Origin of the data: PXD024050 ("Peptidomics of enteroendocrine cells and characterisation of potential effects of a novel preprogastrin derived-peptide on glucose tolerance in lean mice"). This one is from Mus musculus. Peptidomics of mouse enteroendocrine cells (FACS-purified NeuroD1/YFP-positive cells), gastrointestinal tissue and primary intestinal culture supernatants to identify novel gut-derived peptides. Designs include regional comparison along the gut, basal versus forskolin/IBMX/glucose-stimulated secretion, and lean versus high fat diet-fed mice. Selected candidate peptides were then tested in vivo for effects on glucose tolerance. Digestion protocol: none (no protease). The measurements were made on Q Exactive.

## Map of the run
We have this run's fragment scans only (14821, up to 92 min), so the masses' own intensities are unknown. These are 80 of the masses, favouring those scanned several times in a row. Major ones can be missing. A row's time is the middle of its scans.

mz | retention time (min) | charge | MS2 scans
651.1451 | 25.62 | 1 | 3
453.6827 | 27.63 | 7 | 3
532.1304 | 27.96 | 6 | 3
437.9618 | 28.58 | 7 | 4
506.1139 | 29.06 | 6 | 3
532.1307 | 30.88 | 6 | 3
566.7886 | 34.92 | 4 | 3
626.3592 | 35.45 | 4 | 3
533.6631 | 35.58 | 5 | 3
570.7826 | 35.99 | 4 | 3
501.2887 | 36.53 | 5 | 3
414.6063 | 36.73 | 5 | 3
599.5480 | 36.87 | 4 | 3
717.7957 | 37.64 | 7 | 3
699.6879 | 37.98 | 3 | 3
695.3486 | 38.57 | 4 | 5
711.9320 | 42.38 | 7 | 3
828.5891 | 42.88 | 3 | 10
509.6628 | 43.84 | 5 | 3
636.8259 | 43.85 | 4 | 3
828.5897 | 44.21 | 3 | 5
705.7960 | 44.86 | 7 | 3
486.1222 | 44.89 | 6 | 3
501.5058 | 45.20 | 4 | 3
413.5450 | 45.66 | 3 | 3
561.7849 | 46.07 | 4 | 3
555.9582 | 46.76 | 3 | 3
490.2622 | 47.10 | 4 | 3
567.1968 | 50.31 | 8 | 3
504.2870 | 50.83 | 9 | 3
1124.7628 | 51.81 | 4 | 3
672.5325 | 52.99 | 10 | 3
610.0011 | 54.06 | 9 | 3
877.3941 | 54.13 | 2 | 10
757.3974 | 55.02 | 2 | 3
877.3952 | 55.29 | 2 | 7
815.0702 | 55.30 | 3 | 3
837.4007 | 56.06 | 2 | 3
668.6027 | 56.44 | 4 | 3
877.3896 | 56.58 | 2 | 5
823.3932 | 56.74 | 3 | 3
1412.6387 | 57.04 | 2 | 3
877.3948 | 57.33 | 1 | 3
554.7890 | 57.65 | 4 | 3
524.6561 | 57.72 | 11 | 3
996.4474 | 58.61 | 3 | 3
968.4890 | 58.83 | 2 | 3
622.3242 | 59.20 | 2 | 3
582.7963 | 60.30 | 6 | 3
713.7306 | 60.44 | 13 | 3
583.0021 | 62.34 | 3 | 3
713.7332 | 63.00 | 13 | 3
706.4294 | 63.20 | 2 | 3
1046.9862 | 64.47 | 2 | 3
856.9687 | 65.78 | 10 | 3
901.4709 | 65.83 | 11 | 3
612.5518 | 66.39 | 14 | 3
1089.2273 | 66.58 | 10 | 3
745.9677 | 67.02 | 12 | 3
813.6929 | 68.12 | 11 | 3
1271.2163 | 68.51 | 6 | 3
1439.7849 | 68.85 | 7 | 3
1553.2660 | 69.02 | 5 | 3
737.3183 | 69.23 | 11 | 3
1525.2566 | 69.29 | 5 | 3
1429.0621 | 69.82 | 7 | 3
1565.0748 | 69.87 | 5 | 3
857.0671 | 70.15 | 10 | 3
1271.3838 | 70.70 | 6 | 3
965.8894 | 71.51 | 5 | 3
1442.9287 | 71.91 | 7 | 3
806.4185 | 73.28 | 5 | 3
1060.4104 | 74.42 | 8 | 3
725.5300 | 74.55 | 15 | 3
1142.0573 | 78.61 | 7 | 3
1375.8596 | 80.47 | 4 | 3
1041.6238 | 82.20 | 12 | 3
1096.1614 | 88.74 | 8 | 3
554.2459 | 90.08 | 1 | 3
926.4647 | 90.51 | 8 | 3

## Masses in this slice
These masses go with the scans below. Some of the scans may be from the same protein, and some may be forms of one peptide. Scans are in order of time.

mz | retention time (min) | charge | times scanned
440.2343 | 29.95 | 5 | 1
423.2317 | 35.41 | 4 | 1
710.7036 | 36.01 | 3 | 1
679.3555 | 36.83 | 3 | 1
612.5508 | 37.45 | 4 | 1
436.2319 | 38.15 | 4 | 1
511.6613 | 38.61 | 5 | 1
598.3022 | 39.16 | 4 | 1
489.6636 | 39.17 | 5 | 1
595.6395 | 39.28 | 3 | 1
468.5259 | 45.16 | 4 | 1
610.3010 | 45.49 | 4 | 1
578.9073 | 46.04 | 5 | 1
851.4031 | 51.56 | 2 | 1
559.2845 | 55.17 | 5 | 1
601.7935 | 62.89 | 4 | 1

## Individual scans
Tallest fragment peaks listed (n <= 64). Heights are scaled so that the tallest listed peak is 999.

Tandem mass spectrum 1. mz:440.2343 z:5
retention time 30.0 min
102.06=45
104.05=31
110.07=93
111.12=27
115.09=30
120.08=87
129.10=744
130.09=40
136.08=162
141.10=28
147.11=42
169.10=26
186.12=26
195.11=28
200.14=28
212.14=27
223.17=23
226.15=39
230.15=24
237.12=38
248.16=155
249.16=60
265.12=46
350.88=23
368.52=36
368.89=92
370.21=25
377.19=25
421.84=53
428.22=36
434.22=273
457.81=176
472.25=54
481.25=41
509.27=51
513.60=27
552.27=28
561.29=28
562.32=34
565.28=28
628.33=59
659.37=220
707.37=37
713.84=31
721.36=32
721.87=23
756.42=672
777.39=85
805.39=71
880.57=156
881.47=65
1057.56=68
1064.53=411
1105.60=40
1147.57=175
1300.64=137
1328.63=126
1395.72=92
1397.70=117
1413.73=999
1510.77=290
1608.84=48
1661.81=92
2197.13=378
Fragment assignments: 147.11 = y1 | 248.16 = y2 | 434.22 = y4 | 562.32 = y5 | 659.37 = y6 | 756.42 = y7 | 805.39 = b6 | 1064.53 = b8 | 1328.63 = b10 | 721.36 = b11(2+) | 481.25 = b11(3+) | 513.60 = b12(3+) | 129.10 = y1-H2O | 130.09 = y1-NH3 | 230.15 = y2-H2O | 370.21 = y7-NH3(2+) | 1147.57 = b9-H2O | 1300.64 = a10 | 2197.13 = p | 509.27 = internal PPKGE | 102.06 = immonium E | 104.05 = immonium M | 136.08 = immonium Y
Plausible peptides:
- ARYEREMKTYIPPKGETK (confidence 99%)

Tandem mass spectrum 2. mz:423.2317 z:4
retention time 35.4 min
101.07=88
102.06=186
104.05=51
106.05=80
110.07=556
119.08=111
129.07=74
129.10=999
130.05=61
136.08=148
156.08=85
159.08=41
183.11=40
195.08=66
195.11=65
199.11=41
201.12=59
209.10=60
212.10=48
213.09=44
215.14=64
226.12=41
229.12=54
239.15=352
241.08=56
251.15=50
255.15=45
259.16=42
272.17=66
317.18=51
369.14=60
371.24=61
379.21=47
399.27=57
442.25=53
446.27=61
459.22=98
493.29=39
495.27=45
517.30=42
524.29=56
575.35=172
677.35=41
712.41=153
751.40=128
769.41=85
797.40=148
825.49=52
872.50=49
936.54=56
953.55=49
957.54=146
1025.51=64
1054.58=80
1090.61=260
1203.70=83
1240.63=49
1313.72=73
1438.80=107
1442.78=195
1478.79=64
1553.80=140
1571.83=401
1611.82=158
Fragment assignments: 106.05 = y1 | 575.35 = y5 | 712.41 = y6 | 825.49 = y7 | 953.55 = y8 | 1090.61 = y9 | 1203.70 = y10 | 201.12 = y2-H2O | 1442.78 = y12-H2O | 1571.83 = y13-NH3 | 212.10 = b2-H2O | 213.09 = b2-NH3 | 102.06 = immonium E | 110.07 = immonium H
Plausible peptides:
- TQEQLHQLHSRLIS (confidence 99%)

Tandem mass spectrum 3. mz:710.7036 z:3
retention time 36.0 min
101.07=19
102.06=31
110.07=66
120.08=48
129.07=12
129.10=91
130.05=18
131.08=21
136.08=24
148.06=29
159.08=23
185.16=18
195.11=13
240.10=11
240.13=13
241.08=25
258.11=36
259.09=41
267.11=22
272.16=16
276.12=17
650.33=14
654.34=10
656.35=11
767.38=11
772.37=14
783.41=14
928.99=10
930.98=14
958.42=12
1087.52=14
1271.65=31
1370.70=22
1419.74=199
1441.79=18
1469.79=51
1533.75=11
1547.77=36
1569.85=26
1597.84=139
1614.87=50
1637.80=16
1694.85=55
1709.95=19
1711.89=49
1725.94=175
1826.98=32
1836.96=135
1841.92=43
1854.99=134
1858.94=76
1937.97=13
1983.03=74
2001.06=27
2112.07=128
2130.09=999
Fragment assignments: 148.06 = y1 | 276.12 = y2 | 1711.89 = y15 | 1858.94 = y16 | 159.08 = b2 | 272.16 = b3 | 1271.65 = b12 | 1370.70 = b13 | 1469.79 = b14 | 1597.84 = b15 | 1725.94 = b16 | 1854.99 = b17 | 1983.03 = b18 | 130.05 = y1-H2O | 258.11 = y2-H2O | 259.09 = y2-NH3 | 1637.80 = y14-NH3 | 1694.85 = y15-NH3 | 1841.92 = y16-NH3 | 1836.96 = b17-H2O | 131.08 = a2 | 1441.79 = a14 | 1569.85 = a15 | 1826.98 = a17 | 2130.09 = p | 101.07 = immonium Q | 102.06 = immonium E | 120.08 = immonium F
Plausible peptides:
- SAIFGGARPREEVVQKEQE (confidence 99%)

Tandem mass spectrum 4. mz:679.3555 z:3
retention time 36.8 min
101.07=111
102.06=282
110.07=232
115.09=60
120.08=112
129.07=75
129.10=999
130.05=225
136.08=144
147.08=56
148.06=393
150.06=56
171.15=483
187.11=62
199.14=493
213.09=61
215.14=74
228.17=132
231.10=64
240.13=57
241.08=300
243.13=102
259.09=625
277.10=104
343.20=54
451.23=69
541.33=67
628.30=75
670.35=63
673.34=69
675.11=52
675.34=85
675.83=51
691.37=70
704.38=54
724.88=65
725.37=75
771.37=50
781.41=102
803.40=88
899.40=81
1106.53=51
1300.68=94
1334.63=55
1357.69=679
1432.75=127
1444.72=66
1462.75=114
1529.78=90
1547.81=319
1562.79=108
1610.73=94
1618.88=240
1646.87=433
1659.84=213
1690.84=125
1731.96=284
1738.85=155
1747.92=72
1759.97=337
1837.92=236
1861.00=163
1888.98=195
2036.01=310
Fragment assignments: 148.06 = y1 | 277.10 = y2 | 803.40 = y7 | 1610.73 = y14 | 1738.85 = y15 | 1837.92 = y16 | 199.14 = b2 | 541.33 = b5 | 1547.81 = b14 | 1646.87 = b15 | 1759.97 = b16 | 1888.98 = b17 | 130.05 = y1-H2O | 259.09 = y2-H2O | 1529.78 = b14-H2O | 171.15 = a2 | 1618.88 = a15 | 1731.96 = a16 | 1861.00 = a17 | 673.34 = p-H2O(3+) | 215.14 = internal IE-CO | 228.17 = internal VK | 243.13 = internal IE | 343.20 = internal VKD | 101.07 = immonium Q | 102.06 = immonium E | 136.08 = immonium Y
Plausible peptides:
- VVVKDYGKESQAKDVIEE (confidence 99%)

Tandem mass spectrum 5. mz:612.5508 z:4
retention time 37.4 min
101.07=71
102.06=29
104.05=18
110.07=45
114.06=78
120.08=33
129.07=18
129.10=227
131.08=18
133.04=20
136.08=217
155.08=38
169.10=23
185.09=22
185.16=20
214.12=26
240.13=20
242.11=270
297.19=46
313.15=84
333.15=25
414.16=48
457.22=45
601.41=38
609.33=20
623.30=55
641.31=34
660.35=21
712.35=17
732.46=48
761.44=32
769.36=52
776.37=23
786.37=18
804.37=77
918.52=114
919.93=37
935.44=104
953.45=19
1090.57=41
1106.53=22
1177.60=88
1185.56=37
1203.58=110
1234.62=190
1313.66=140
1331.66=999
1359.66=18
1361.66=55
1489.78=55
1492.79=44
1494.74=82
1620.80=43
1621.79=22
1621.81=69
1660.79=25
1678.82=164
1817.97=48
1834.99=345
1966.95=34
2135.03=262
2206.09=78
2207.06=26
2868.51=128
Fragment assignments: 601.41 = y5 | 732.46 = y6 | 918.52 = y8 | 1090.57 = y10 | 1177.60 = y11 | 1234.62 = y12 | 1331.66 = y13 | 1494.74 = y14 | 1678.82 = y16 | 919.93 = y17(2+) | 1966.95 = y18 | 2135.03 = y20 | 712.35 = y20(3+) | 2206.09 = y21 | 114.06 = b1 | 242.11 = b2 | 313.15 = b3 | 609.33 = b6 | 769.36 = b7 | 953.45 = b9 | 129.10 = y1-H2O | 1313.66 = y13-H2O | 1660.79 = y16-H2O | 935.44 = b9-H2O | 214.12 = a2 | 155.08 = internal PG | 169.10 = internal AP | 185.09 = internal PS | 240.13 = internal APA | 297.19 = internal PAK | 414.16 = internal PGSGD | 457.22 = internal PAKC[Carbamidomethyl] | 641.31 = internal PAKC[Carbamidomethyl]PS | 102.06 = immonium E | 104.05 = immonium M | 133.04 = immonium C(cam) | 136.08 = immonium Y
Plausible peptides:
- [Acetyl]-AQAPAKC[Carbamidomethyl]PSYPGSGDGEMGKLRK (confidence 99%)

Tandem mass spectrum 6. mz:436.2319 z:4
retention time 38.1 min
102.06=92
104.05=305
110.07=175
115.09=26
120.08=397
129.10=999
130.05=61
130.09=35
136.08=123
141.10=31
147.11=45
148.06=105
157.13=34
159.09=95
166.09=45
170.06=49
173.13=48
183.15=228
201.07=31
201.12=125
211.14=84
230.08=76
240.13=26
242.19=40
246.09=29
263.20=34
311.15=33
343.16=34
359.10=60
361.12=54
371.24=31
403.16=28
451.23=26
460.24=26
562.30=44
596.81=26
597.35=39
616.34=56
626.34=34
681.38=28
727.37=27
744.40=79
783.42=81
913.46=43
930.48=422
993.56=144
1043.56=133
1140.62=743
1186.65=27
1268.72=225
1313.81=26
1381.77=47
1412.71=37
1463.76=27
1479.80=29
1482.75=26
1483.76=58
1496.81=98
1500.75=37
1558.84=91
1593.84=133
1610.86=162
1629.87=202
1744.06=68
Fragment assignments: 148.06 = y1 | 460.24 = y4 | 616.34 = y5 | 744.40 = y6 | 930.48 = y7 | 1043.56 = y8 | 1140.62 = y9 | 1268.72 = y10 | 1496.81 = y12 | 1610.86 = y13 | 246.09 = b2 | 361.12 = b3 | 130.05 = y1-H2O | 727.37 = y6-NH3 | 626.34 = y10-NH3(2+) | 1479.80 = y12-NH3 | 1593.84 = y13-NH3 | 183.15 = internal PI-CO | 211.14 = internal PI | 230.08 = internal ND | 242.19 = internal IK | 343.16 = internal NDI | 681.38 = internal PIWQR | 102.06 = immonium E | 104.05 = immonium M | 159.09 = immonium W
Plausible peptides:
- MNDIKPIWQRPSKE (confidence 99%)

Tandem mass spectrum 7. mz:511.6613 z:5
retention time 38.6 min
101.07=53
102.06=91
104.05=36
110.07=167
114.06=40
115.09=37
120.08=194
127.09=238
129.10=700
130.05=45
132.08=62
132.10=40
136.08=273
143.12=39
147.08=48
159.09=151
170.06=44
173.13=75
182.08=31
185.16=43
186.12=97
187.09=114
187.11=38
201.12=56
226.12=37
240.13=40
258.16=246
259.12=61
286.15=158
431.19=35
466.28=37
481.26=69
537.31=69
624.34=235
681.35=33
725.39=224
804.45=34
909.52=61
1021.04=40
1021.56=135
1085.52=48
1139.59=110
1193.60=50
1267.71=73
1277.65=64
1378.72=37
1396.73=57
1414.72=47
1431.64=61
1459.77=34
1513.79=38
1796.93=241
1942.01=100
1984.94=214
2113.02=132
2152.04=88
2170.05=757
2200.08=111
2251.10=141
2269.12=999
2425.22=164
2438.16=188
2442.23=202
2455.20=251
Fragment assignments: 182.08 = y1 | 466.28 = y3 | 537.31 = y4 | 624.34 = y5 | 725.39 = y6 | 909.52 = y8 | 1267.71 = y11 | 1396.73 = y12 | 1984.94 = y17 | 2113.02 = y18 | 2170.05 = y19 | 1085.52 = y19(2+) | 2269.12 = y20 | 2455.20 = y21 | 286.15 = b2 | 1378.72 = y12-H2O | 2152.04 = y19-H2O | 2251.10 = y20-H2O | 2438.16 = y21-NH3 | 2200.08 = b20-NH3 | 258.16 = a2 | 186.12 = internal GK | 101.07 = immonium Q | 102.06 = immonium E | 136.08 = immonium Y | 159.09 = immonium W
Plausible peptides:
- VWVGKDSQEEEKTEALTSAKRY (confidence 99%)

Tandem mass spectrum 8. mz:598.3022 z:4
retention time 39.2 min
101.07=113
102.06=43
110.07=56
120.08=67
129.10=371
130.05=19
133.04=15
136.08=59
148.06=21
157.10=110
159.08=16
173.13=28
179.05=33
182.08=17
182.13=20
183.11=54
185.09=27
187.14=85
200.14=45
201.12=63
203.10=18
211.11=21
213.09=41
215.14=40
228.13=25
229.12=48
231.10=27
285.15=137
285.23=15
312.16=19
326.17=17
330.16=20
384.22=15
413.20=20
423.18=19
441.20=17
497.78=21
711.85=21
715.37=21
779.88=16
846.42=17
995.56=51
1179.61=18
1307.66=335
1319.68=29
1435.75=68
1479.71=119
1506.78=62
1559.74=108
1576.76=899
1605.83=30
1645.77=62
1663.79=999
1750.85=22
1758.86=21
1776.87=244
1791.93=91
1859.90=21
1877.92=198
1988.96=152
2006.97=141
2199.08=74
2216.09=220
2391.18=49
Fragment assignments: 179.05 = y1 | 846.42 = y7 | 1307.66 = y11 | 711.85 = y12(2+) | 1479.71 = y13 | 1576.76 = y14 | 1663.79 = y15 | 1776.87 = y16 | 1877.92 = y17 | 2006.97 = y18 | 157.10 = b2 | 285.15 = b3 | 384.22 = b4 | 1559.74 = y14-NH3 | 779.88 = y14-H2O(2+) | 1645.77 = y15-H2O | 1758.86 = y16-H2O | 1859.90 = y17-H2O | 1988.96 = y18-H2O | 2216.09 = y20-H2O | 129.10 = a2 | 173.13 = internal IS-CO | 183.11 = internal IS-H2O | 185.09 = internal SP | 187.14 = internal TI-CO | 200.14 = internal VQ-CO | 201.12 = internal IS | 203.10 = internal ET-CO | 211.11 = internal VE-H2O | 213.09 = internal ET-H2O | 215.14 = internal TI | 228.13 = internal VQ | 229.12 = internal VE | 231.10 = internal ET | 312.16 = internal VET-H2O | 330.16 = internal VET | 102.06 = immonium E | 120.08 = immonium F | 133.04 = immonium C(cam)
Plausible peptides:
- GVQVETISPGDGRTFPKRGQTC[Carbamidomethyl] (confidence 99%)

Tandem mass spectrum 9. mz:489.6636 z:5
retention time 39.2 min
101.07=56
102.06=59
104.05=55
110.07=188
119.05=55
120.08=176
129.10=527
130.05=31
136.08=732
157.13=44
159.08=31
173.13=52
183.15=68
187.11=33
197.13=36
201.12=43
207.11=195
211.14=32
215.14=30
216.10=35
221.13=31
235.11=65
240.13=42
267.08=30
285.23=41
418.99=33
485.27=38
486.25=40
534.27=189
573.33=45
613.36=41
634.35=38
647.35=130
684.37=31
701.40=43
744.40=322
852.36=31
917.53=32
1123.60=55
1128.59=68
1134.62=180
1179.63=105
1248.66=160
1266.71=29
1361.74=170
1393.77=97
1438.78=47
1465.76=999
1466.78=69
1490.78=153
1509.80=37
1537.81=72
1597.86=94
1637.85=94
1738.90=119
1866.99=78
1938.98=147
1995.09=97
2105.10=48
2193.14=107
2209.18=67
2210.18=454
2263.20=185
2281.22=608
Fragment assignments: 534.27 = y4 | 647.35 = y5 | 744.40 = y6 | 1134.62 = y9 | 1248.66 = y10 | 1361.74 = y11 | 1490.78 = y12 | 1637.85 = y13 | 1738.90 = y14 | 1866.99 = y15 | 1995.09 = y16 | 2210.18 = y18 | 2281.22 = y19 | 235.11 = b2 | 2193.14 = y18-NH3 | 2263.20 = y19-H2O | 207.11 = a2 | 486.25 = p-NH3(5+) | 159.08 = internal AS | 183.15 = internal PL-CO | 211.14 = internal PL | 216.10 = internal SQ | 101.07 = immonium Q | 102.06 = immonium E | 104.05 = immonium M | 110.07 = immonium H | 120.08 = immonium F | 136.08 = immonium Y
Plausible peptides:
- YASQKKTFEINPRHPLIRDM (confidence 99%)

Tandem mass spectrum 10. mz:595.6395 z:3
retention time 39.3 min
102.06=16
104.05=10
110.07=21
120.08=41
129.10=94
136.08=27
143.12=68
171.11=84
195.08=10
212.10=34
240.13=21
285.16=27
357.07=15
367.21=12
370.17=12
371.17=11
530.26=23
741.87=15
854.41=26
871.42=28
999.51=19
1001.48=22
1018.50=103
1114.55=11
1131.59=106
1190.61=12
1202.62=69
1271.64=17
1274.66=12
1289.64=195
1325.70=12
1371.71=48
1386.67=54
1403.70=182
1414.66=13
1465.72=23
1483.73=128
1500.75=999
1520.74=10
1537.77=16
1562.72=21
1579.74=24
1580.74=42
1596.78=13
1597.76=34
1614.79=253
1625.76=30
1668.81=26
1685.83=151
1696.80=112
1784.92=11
Fragment assignments: 530.26 = y4 | 871.42 = y8 | 1018.50 = y9 | 1131.59 = y10 | 1202.62 = y11 | 1403.70 = y13 | 1500.75 = y14 | 1614.79 = y15 | 1685.83 = y16 | 171.11 = b2 | 285.16 = b3 | 854.41 = y8-NH3 | 1001.48 = y9-NH3 | 1114.55 = y10-NH3 | 1271.64 = y12-H2O | 1386.67 = y13-NH3 | 1483.73 = y14-NH3 | 741.87 = y14-H2O(2+) | 1596.78 = y15-H2O | 1597.76 = y15-NH3 | 1668.81 = y16-NH3 | 143.12 = a2 | 212.10 = internal NP | 370.17 = internal PNSA | 102.06 = immonium E | 120.08 = immonium F
Plausible peptides:
- VANPNSAIFGGARPREE (confidence 99%)

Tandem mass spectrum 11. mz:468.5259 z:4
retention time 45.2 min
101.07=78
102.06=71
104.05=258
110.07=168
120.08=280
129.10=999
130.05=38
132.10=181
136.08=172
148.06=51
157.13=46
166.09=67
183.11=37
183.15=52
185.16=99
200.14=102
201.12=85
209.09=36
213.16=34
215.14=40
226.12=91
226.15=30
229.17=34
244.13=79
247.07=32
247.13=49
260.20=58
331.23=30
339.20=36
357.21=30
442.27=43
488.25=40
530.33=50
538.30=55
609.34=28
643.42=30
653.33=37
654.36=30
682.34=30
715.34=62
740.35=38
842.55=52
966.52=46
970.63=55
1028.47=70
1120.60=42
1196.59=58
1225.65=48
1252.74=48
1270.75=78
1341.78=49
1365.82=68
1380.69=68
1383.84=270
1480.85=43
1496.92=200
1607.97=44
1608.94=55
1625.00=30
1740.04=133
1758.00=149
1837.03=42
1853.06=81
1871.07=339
Fragment assignments: 132.10 = y1 | 260.20 = y2 | 331.23 = y3 | 530.33 = y5 | 643.42 = y6 | 842.55 = y8 | 970.63 = y9 | 1383.84 = y13 | 1496.92 = y14 | 1625.00 = y15 | 1740.04 = y16 | 247.07 = b2 | 488.25 = b4 | 1341.78 = b12 | 442.27 = y4-NH3 | 1365.82 = y13-H2O | 1607.97 = y15-NH3 | 1871.07 = p | 357.21 = internal DKL | 102.06 = immonium E | 104.05 = immonium M
Plausible peptides:
- MDKLGENLKAKLAQAKL (confidence 99%)

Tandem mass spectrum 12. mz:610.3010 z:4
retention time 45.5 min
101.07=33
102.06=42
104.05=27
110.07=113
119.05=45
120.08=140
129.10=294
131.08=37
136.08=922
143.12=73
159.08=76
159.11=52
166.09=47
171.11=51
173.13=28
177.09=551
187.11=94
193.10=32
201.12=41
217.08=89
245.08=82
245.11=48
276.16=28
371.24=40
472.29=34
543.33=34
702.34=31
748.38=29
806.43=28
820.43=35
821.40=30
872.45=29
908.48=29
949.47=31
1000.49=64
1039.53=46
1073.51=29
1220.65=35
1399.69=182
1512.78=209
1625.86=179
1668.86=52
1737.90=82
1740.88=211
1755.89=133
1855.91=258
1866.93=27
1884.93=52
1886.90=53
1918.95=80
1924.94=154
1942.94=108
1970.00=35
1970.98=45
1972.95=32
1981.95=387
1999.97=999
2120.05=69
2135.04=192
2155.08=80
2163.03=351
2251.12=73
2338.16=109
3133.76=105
Fragment assignments: 177.09 = y2 | 276.16 = y3 | 245.08 = b2 | 702.34 = b7 | 872.45 = b9 | 1399.69 = b14 | 1512.78 = b15 | 1625.86 = b16 | 1740.88 = b17 | 1855.91 = b18 | 1942.94 = b19 | 1999.97 = b20 | 2163.03 = b21 | 159.08 = y2-H2O | 748.38 = b15-NH3(2+) | 1924.94 = b19-H2O | 1981.95 = b20-H2O | 1073.51 = b21-NH3(2+) | 217.08 = a2 | 2135.04 = a21 | 143.12 = internal GI-CO | 159.11 = internal VS-CO | 171.11 = internal GI | 187.11 = internal VS | 371.24 = internal GKGK | 102.06 = immonium E | 136.08 = immonium Y
Plausible peptides:
- DESGKGKGIAGRQDILDDSGYVSA (confidence 99%)

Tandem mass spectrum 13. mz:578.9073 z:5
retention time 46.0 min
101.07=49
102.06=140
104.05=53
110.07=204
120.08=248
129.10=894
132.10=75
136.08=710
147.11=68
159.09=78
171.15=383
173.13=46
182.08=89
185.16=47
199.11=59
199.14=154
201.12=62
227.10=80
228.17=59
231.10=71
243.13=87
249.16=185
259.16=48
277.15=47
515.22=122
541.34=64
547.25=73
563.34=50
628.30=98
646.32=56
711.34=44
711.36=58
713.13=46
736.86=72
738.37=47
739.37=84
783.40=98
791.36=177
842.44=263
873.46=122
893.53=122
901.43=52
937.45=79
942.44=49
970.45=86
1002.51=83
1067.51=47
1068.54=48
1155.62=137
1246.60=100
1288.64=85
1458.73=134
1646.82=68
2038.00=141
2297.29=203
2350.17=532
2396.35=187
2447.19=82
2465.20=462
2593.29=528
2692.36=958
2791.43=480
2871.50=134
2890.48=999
Relative to scan 4, this peptide measures about 854.46 Da heavier. Recurring here: scan 4's b2 and b5. Shifted by that mass: scan 4's y1 to 1002.51 (y7 here), y14 to 2465.20 (y20 here), y15 to 2593.29 (y21 here), y16 to 2692.36 (y22 here).
Fragment assignments: 147.11 = y1 | 873.46 = y6 | 1002.51 = y7 | 1458.73 = y11 | 2350.17 = y19 | 2465.20 = y20 | 2593.29 = y21 | 2692.36 = y22 | 2791.43 = y23 | 199.14 = b2 | 541.34 = b5 | 129.10 = y1-H2O | 2447.19 = y20-H2O | 1288.64 = y21-NH3(2+) | 171.15 = a2 | 2890.48 = p | 228.17 = internal VK | 243.13 = internal IE | 101.07 = immonium Q | 102.06 = immonium E | 120.08 = immonium F | 136.08 = immonium Y
Plausible peptides:
- VVVKDYGKESQAKDVIEEYFKC[Carbamidomethyl]KK (confidence 90%)

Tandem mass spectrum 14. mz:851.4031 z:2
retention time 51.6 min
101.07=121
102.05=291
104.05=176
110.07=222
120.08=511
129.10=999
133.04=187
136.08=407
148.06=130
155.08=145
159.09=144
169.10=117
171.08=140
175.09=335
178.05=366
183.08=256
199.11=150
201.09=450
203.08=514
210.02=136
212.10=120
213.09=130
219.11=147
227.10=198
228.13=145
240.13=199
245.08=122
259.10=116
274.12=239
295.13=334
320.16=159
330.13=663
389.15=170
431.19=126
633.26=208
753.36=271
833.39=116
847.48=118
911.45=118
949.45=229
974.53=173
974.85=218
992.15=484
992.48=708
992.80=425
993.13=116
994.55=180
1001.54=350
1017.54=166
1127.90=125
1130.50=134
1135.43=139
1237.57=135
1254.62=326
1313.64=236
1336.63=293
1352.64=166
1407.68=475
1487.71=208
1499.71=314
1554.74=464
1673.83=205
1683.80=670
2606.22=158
Fragment assignments: 148.06 = y1 | 295.13 = y2 | 753.36 = y6 | 994.55 = y8 | 1313.64 = y11 | 1499.71 = y13 | 203.08 = b2 | 274.12 = b3 | 389.15 = b4 | 949.45 = b9 | 1237.57 = b11 | 1336.63 = b12 | 1407.68 = b13 | 1554.74 = b14 | 175.09 = a2 | 102.05 = immonium E | 104.05 = immonium M | 120.08 = immonium F | 133.04 = immonium C(cam)
Plausible peptides:
- MAADGDFKIKC[Carbamidomethyl]VAFE (confidence 99%)

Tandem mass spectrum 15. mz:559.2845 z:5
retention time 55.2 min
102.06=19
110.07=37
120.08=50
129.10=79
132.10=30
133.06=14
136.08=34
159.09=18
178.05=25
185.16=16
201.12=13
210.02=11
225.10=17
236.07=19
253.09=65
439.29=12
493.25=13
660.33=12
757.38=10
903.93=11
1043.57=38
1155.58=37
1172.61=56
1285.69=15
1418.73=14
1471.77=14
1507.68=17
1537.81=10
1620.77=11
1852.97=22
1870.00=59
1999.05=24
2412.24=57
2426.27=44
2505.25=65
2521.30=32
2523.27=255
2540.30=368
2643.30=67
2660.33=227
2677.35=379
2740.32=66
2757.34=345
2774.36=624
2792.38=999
Fragment assignments: 133.06 = y1 | 1043.57 = y10 | 1172.61 = y11 | 1285.69 = y12 | 1471.77 = y13 | 1870.00 = y16 | 1999.05 = y17 | 2412.24 = y20 | 2540.30 = y21 | 2677.35 = y22 | 253.09 = b2 | 1507.68 = b11 | 1620.77 = b12 | 903.93 = b14(2+) | 2660.33 = b22 | 1155.58 = y11-NH3 | 1852.97 = y16-NH3 | 2523.27 = y21-NH3 | 2643.30 = b22-NH3 | 225.10 = a2 | 2792.38 = p | 201.12 = internal VT | 102.06 = immonium E | 110.07 = immonium H | 159.09 = immonium W
Plausible peptides:
- DHQREQELREWIEGVTGRRIGNN (confidence 99%)

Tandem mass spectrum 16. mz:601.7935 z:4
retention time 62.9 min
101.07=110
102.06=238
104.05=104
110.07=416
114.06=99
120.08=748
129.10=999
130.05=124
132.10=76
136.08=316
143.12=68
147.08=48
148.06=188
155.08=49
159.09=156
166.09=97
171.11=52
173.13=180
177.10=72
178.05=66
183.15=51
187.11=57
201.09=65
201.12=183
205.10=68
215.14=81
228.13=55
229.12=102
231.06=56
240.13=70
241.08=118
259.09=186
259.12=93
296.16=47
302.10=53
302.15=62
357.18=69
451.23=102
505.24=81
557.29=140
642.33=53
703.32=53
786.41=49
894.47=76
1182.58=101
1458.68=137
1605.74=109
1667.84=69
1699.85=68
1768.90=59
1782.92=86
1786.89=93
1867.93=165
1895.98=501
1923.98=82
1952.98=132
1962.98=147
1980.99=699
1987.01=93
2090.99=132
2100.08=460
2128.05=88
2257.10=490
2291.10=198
Fragment assignments: 148.06 = y1 | 1605.74 = y13 | 2090.99 = y17 | 2291.10 = y19 | 114.06 = b1 | 201.09 = b2 | 557.29 = b5 | 1699.85 = b14 | 1786.89 = b15 | 1923.98 = b16 | 1980.99 = b17 | 2128.05 = b18 | 2257.10 = b19 | 130.05 = y1-H2O | 259.09 = y2-H2O | 296.16 = b3-H2O | 1768.90 = b15-H2O | 1962.98 = b17-H2O | 1895.98 = a16 | 1952.98 = a17 | 173.13 = internal SL-CO | 177.10 = internal GF-CO | 201.12 = internal SL | 205.10 = internal GF | 229.12 = internal DL | 102.06 = immonium E | 104.05 = immonium M | 110.07 = immonium H | 120.08 = immonium F | 159.09 = immonium W
Plausible peptides:
- [Acetyl]-ASLKDLEGKWRLMESHGFEE (confidence 99%)

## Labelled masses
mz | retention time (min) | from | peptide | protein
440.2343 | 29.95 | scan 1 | ARYEREMKTYIPPKGETK | Hmgb1
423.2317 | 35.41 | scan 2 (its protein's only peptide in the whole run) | TQEQLHQLHSRLIS | Dctn1 (rests on one peptide)
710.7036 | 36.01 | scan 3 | SAIFGGARPREEVVQKEQE | Eif4h
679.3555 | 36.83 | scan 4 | VVVKDYGKESQAKDVIEE | Rps12
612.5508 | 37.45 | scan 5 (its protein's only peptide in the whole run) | [Acetyl]-AQAPAKC[Carbamidomethyl]PSYPGSGDGEMGKLRK | Gmds (rests on one peptide)
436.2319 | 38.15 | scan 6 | MNDIKPIWQRPSKE | Hsp90b1
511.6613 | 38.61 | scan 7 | VWVGKDSQEEEKTEALTSAKRY | Gsn
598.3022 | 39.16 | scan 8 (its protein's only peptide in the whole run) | GVQVETISPGDGRTFPKRGQTC[Carbamidomethyl] | Fkbp1a (rests on one peptide)
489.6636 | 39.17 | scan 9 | YASQKKTFEINPRHPLIRDM | Hsp90b1
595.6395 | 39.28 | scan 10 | VANPNSAIFGGARPREE | Eif4h
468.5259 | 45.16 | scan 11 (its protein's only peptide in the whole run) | MDKLGENLKAKLAQAKL | Idh1 (rests on one peptide)
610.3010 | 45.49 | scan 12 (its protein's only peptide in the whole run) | DESGKGKGIAGRQDILDDSGYVSA | Tppp3 (rests on one peptide)
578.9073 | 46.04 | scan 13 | VVVKDYGKESQAKDVIEEYFKC[Carbamidomethyl]KK | Rps12
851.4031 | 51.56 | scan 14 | MAADGDFKIKC[Carbamidomethyl]VAFE | Lgals1
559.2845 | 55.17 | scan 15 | DHQREQELREWIEGVTGRRIGNN | Cnn1
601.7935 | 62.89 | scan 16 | [Acetyl]-ASLKDLEGKWRLMESHGFEE | Fabp5

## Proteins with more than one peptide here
- Scans 3 and 10: 2 peptides of Eukaryotic translation initiation factor 4H (Eif4h, Q9WUK2). These scans cover residues 225-248 of its 248 residues.
- Scans 4 and 13: 2 peptides of Small ribosomal subunit protein eS12 (Rps12, P63323). These scans cover residues 109-132 of its 132 residues.
- Scans 6 and 9: 2 peptides of Endoplasmin (Hsp90b1, P08113). These scans cover residues 336-349 and 678-697 of its 802 residues.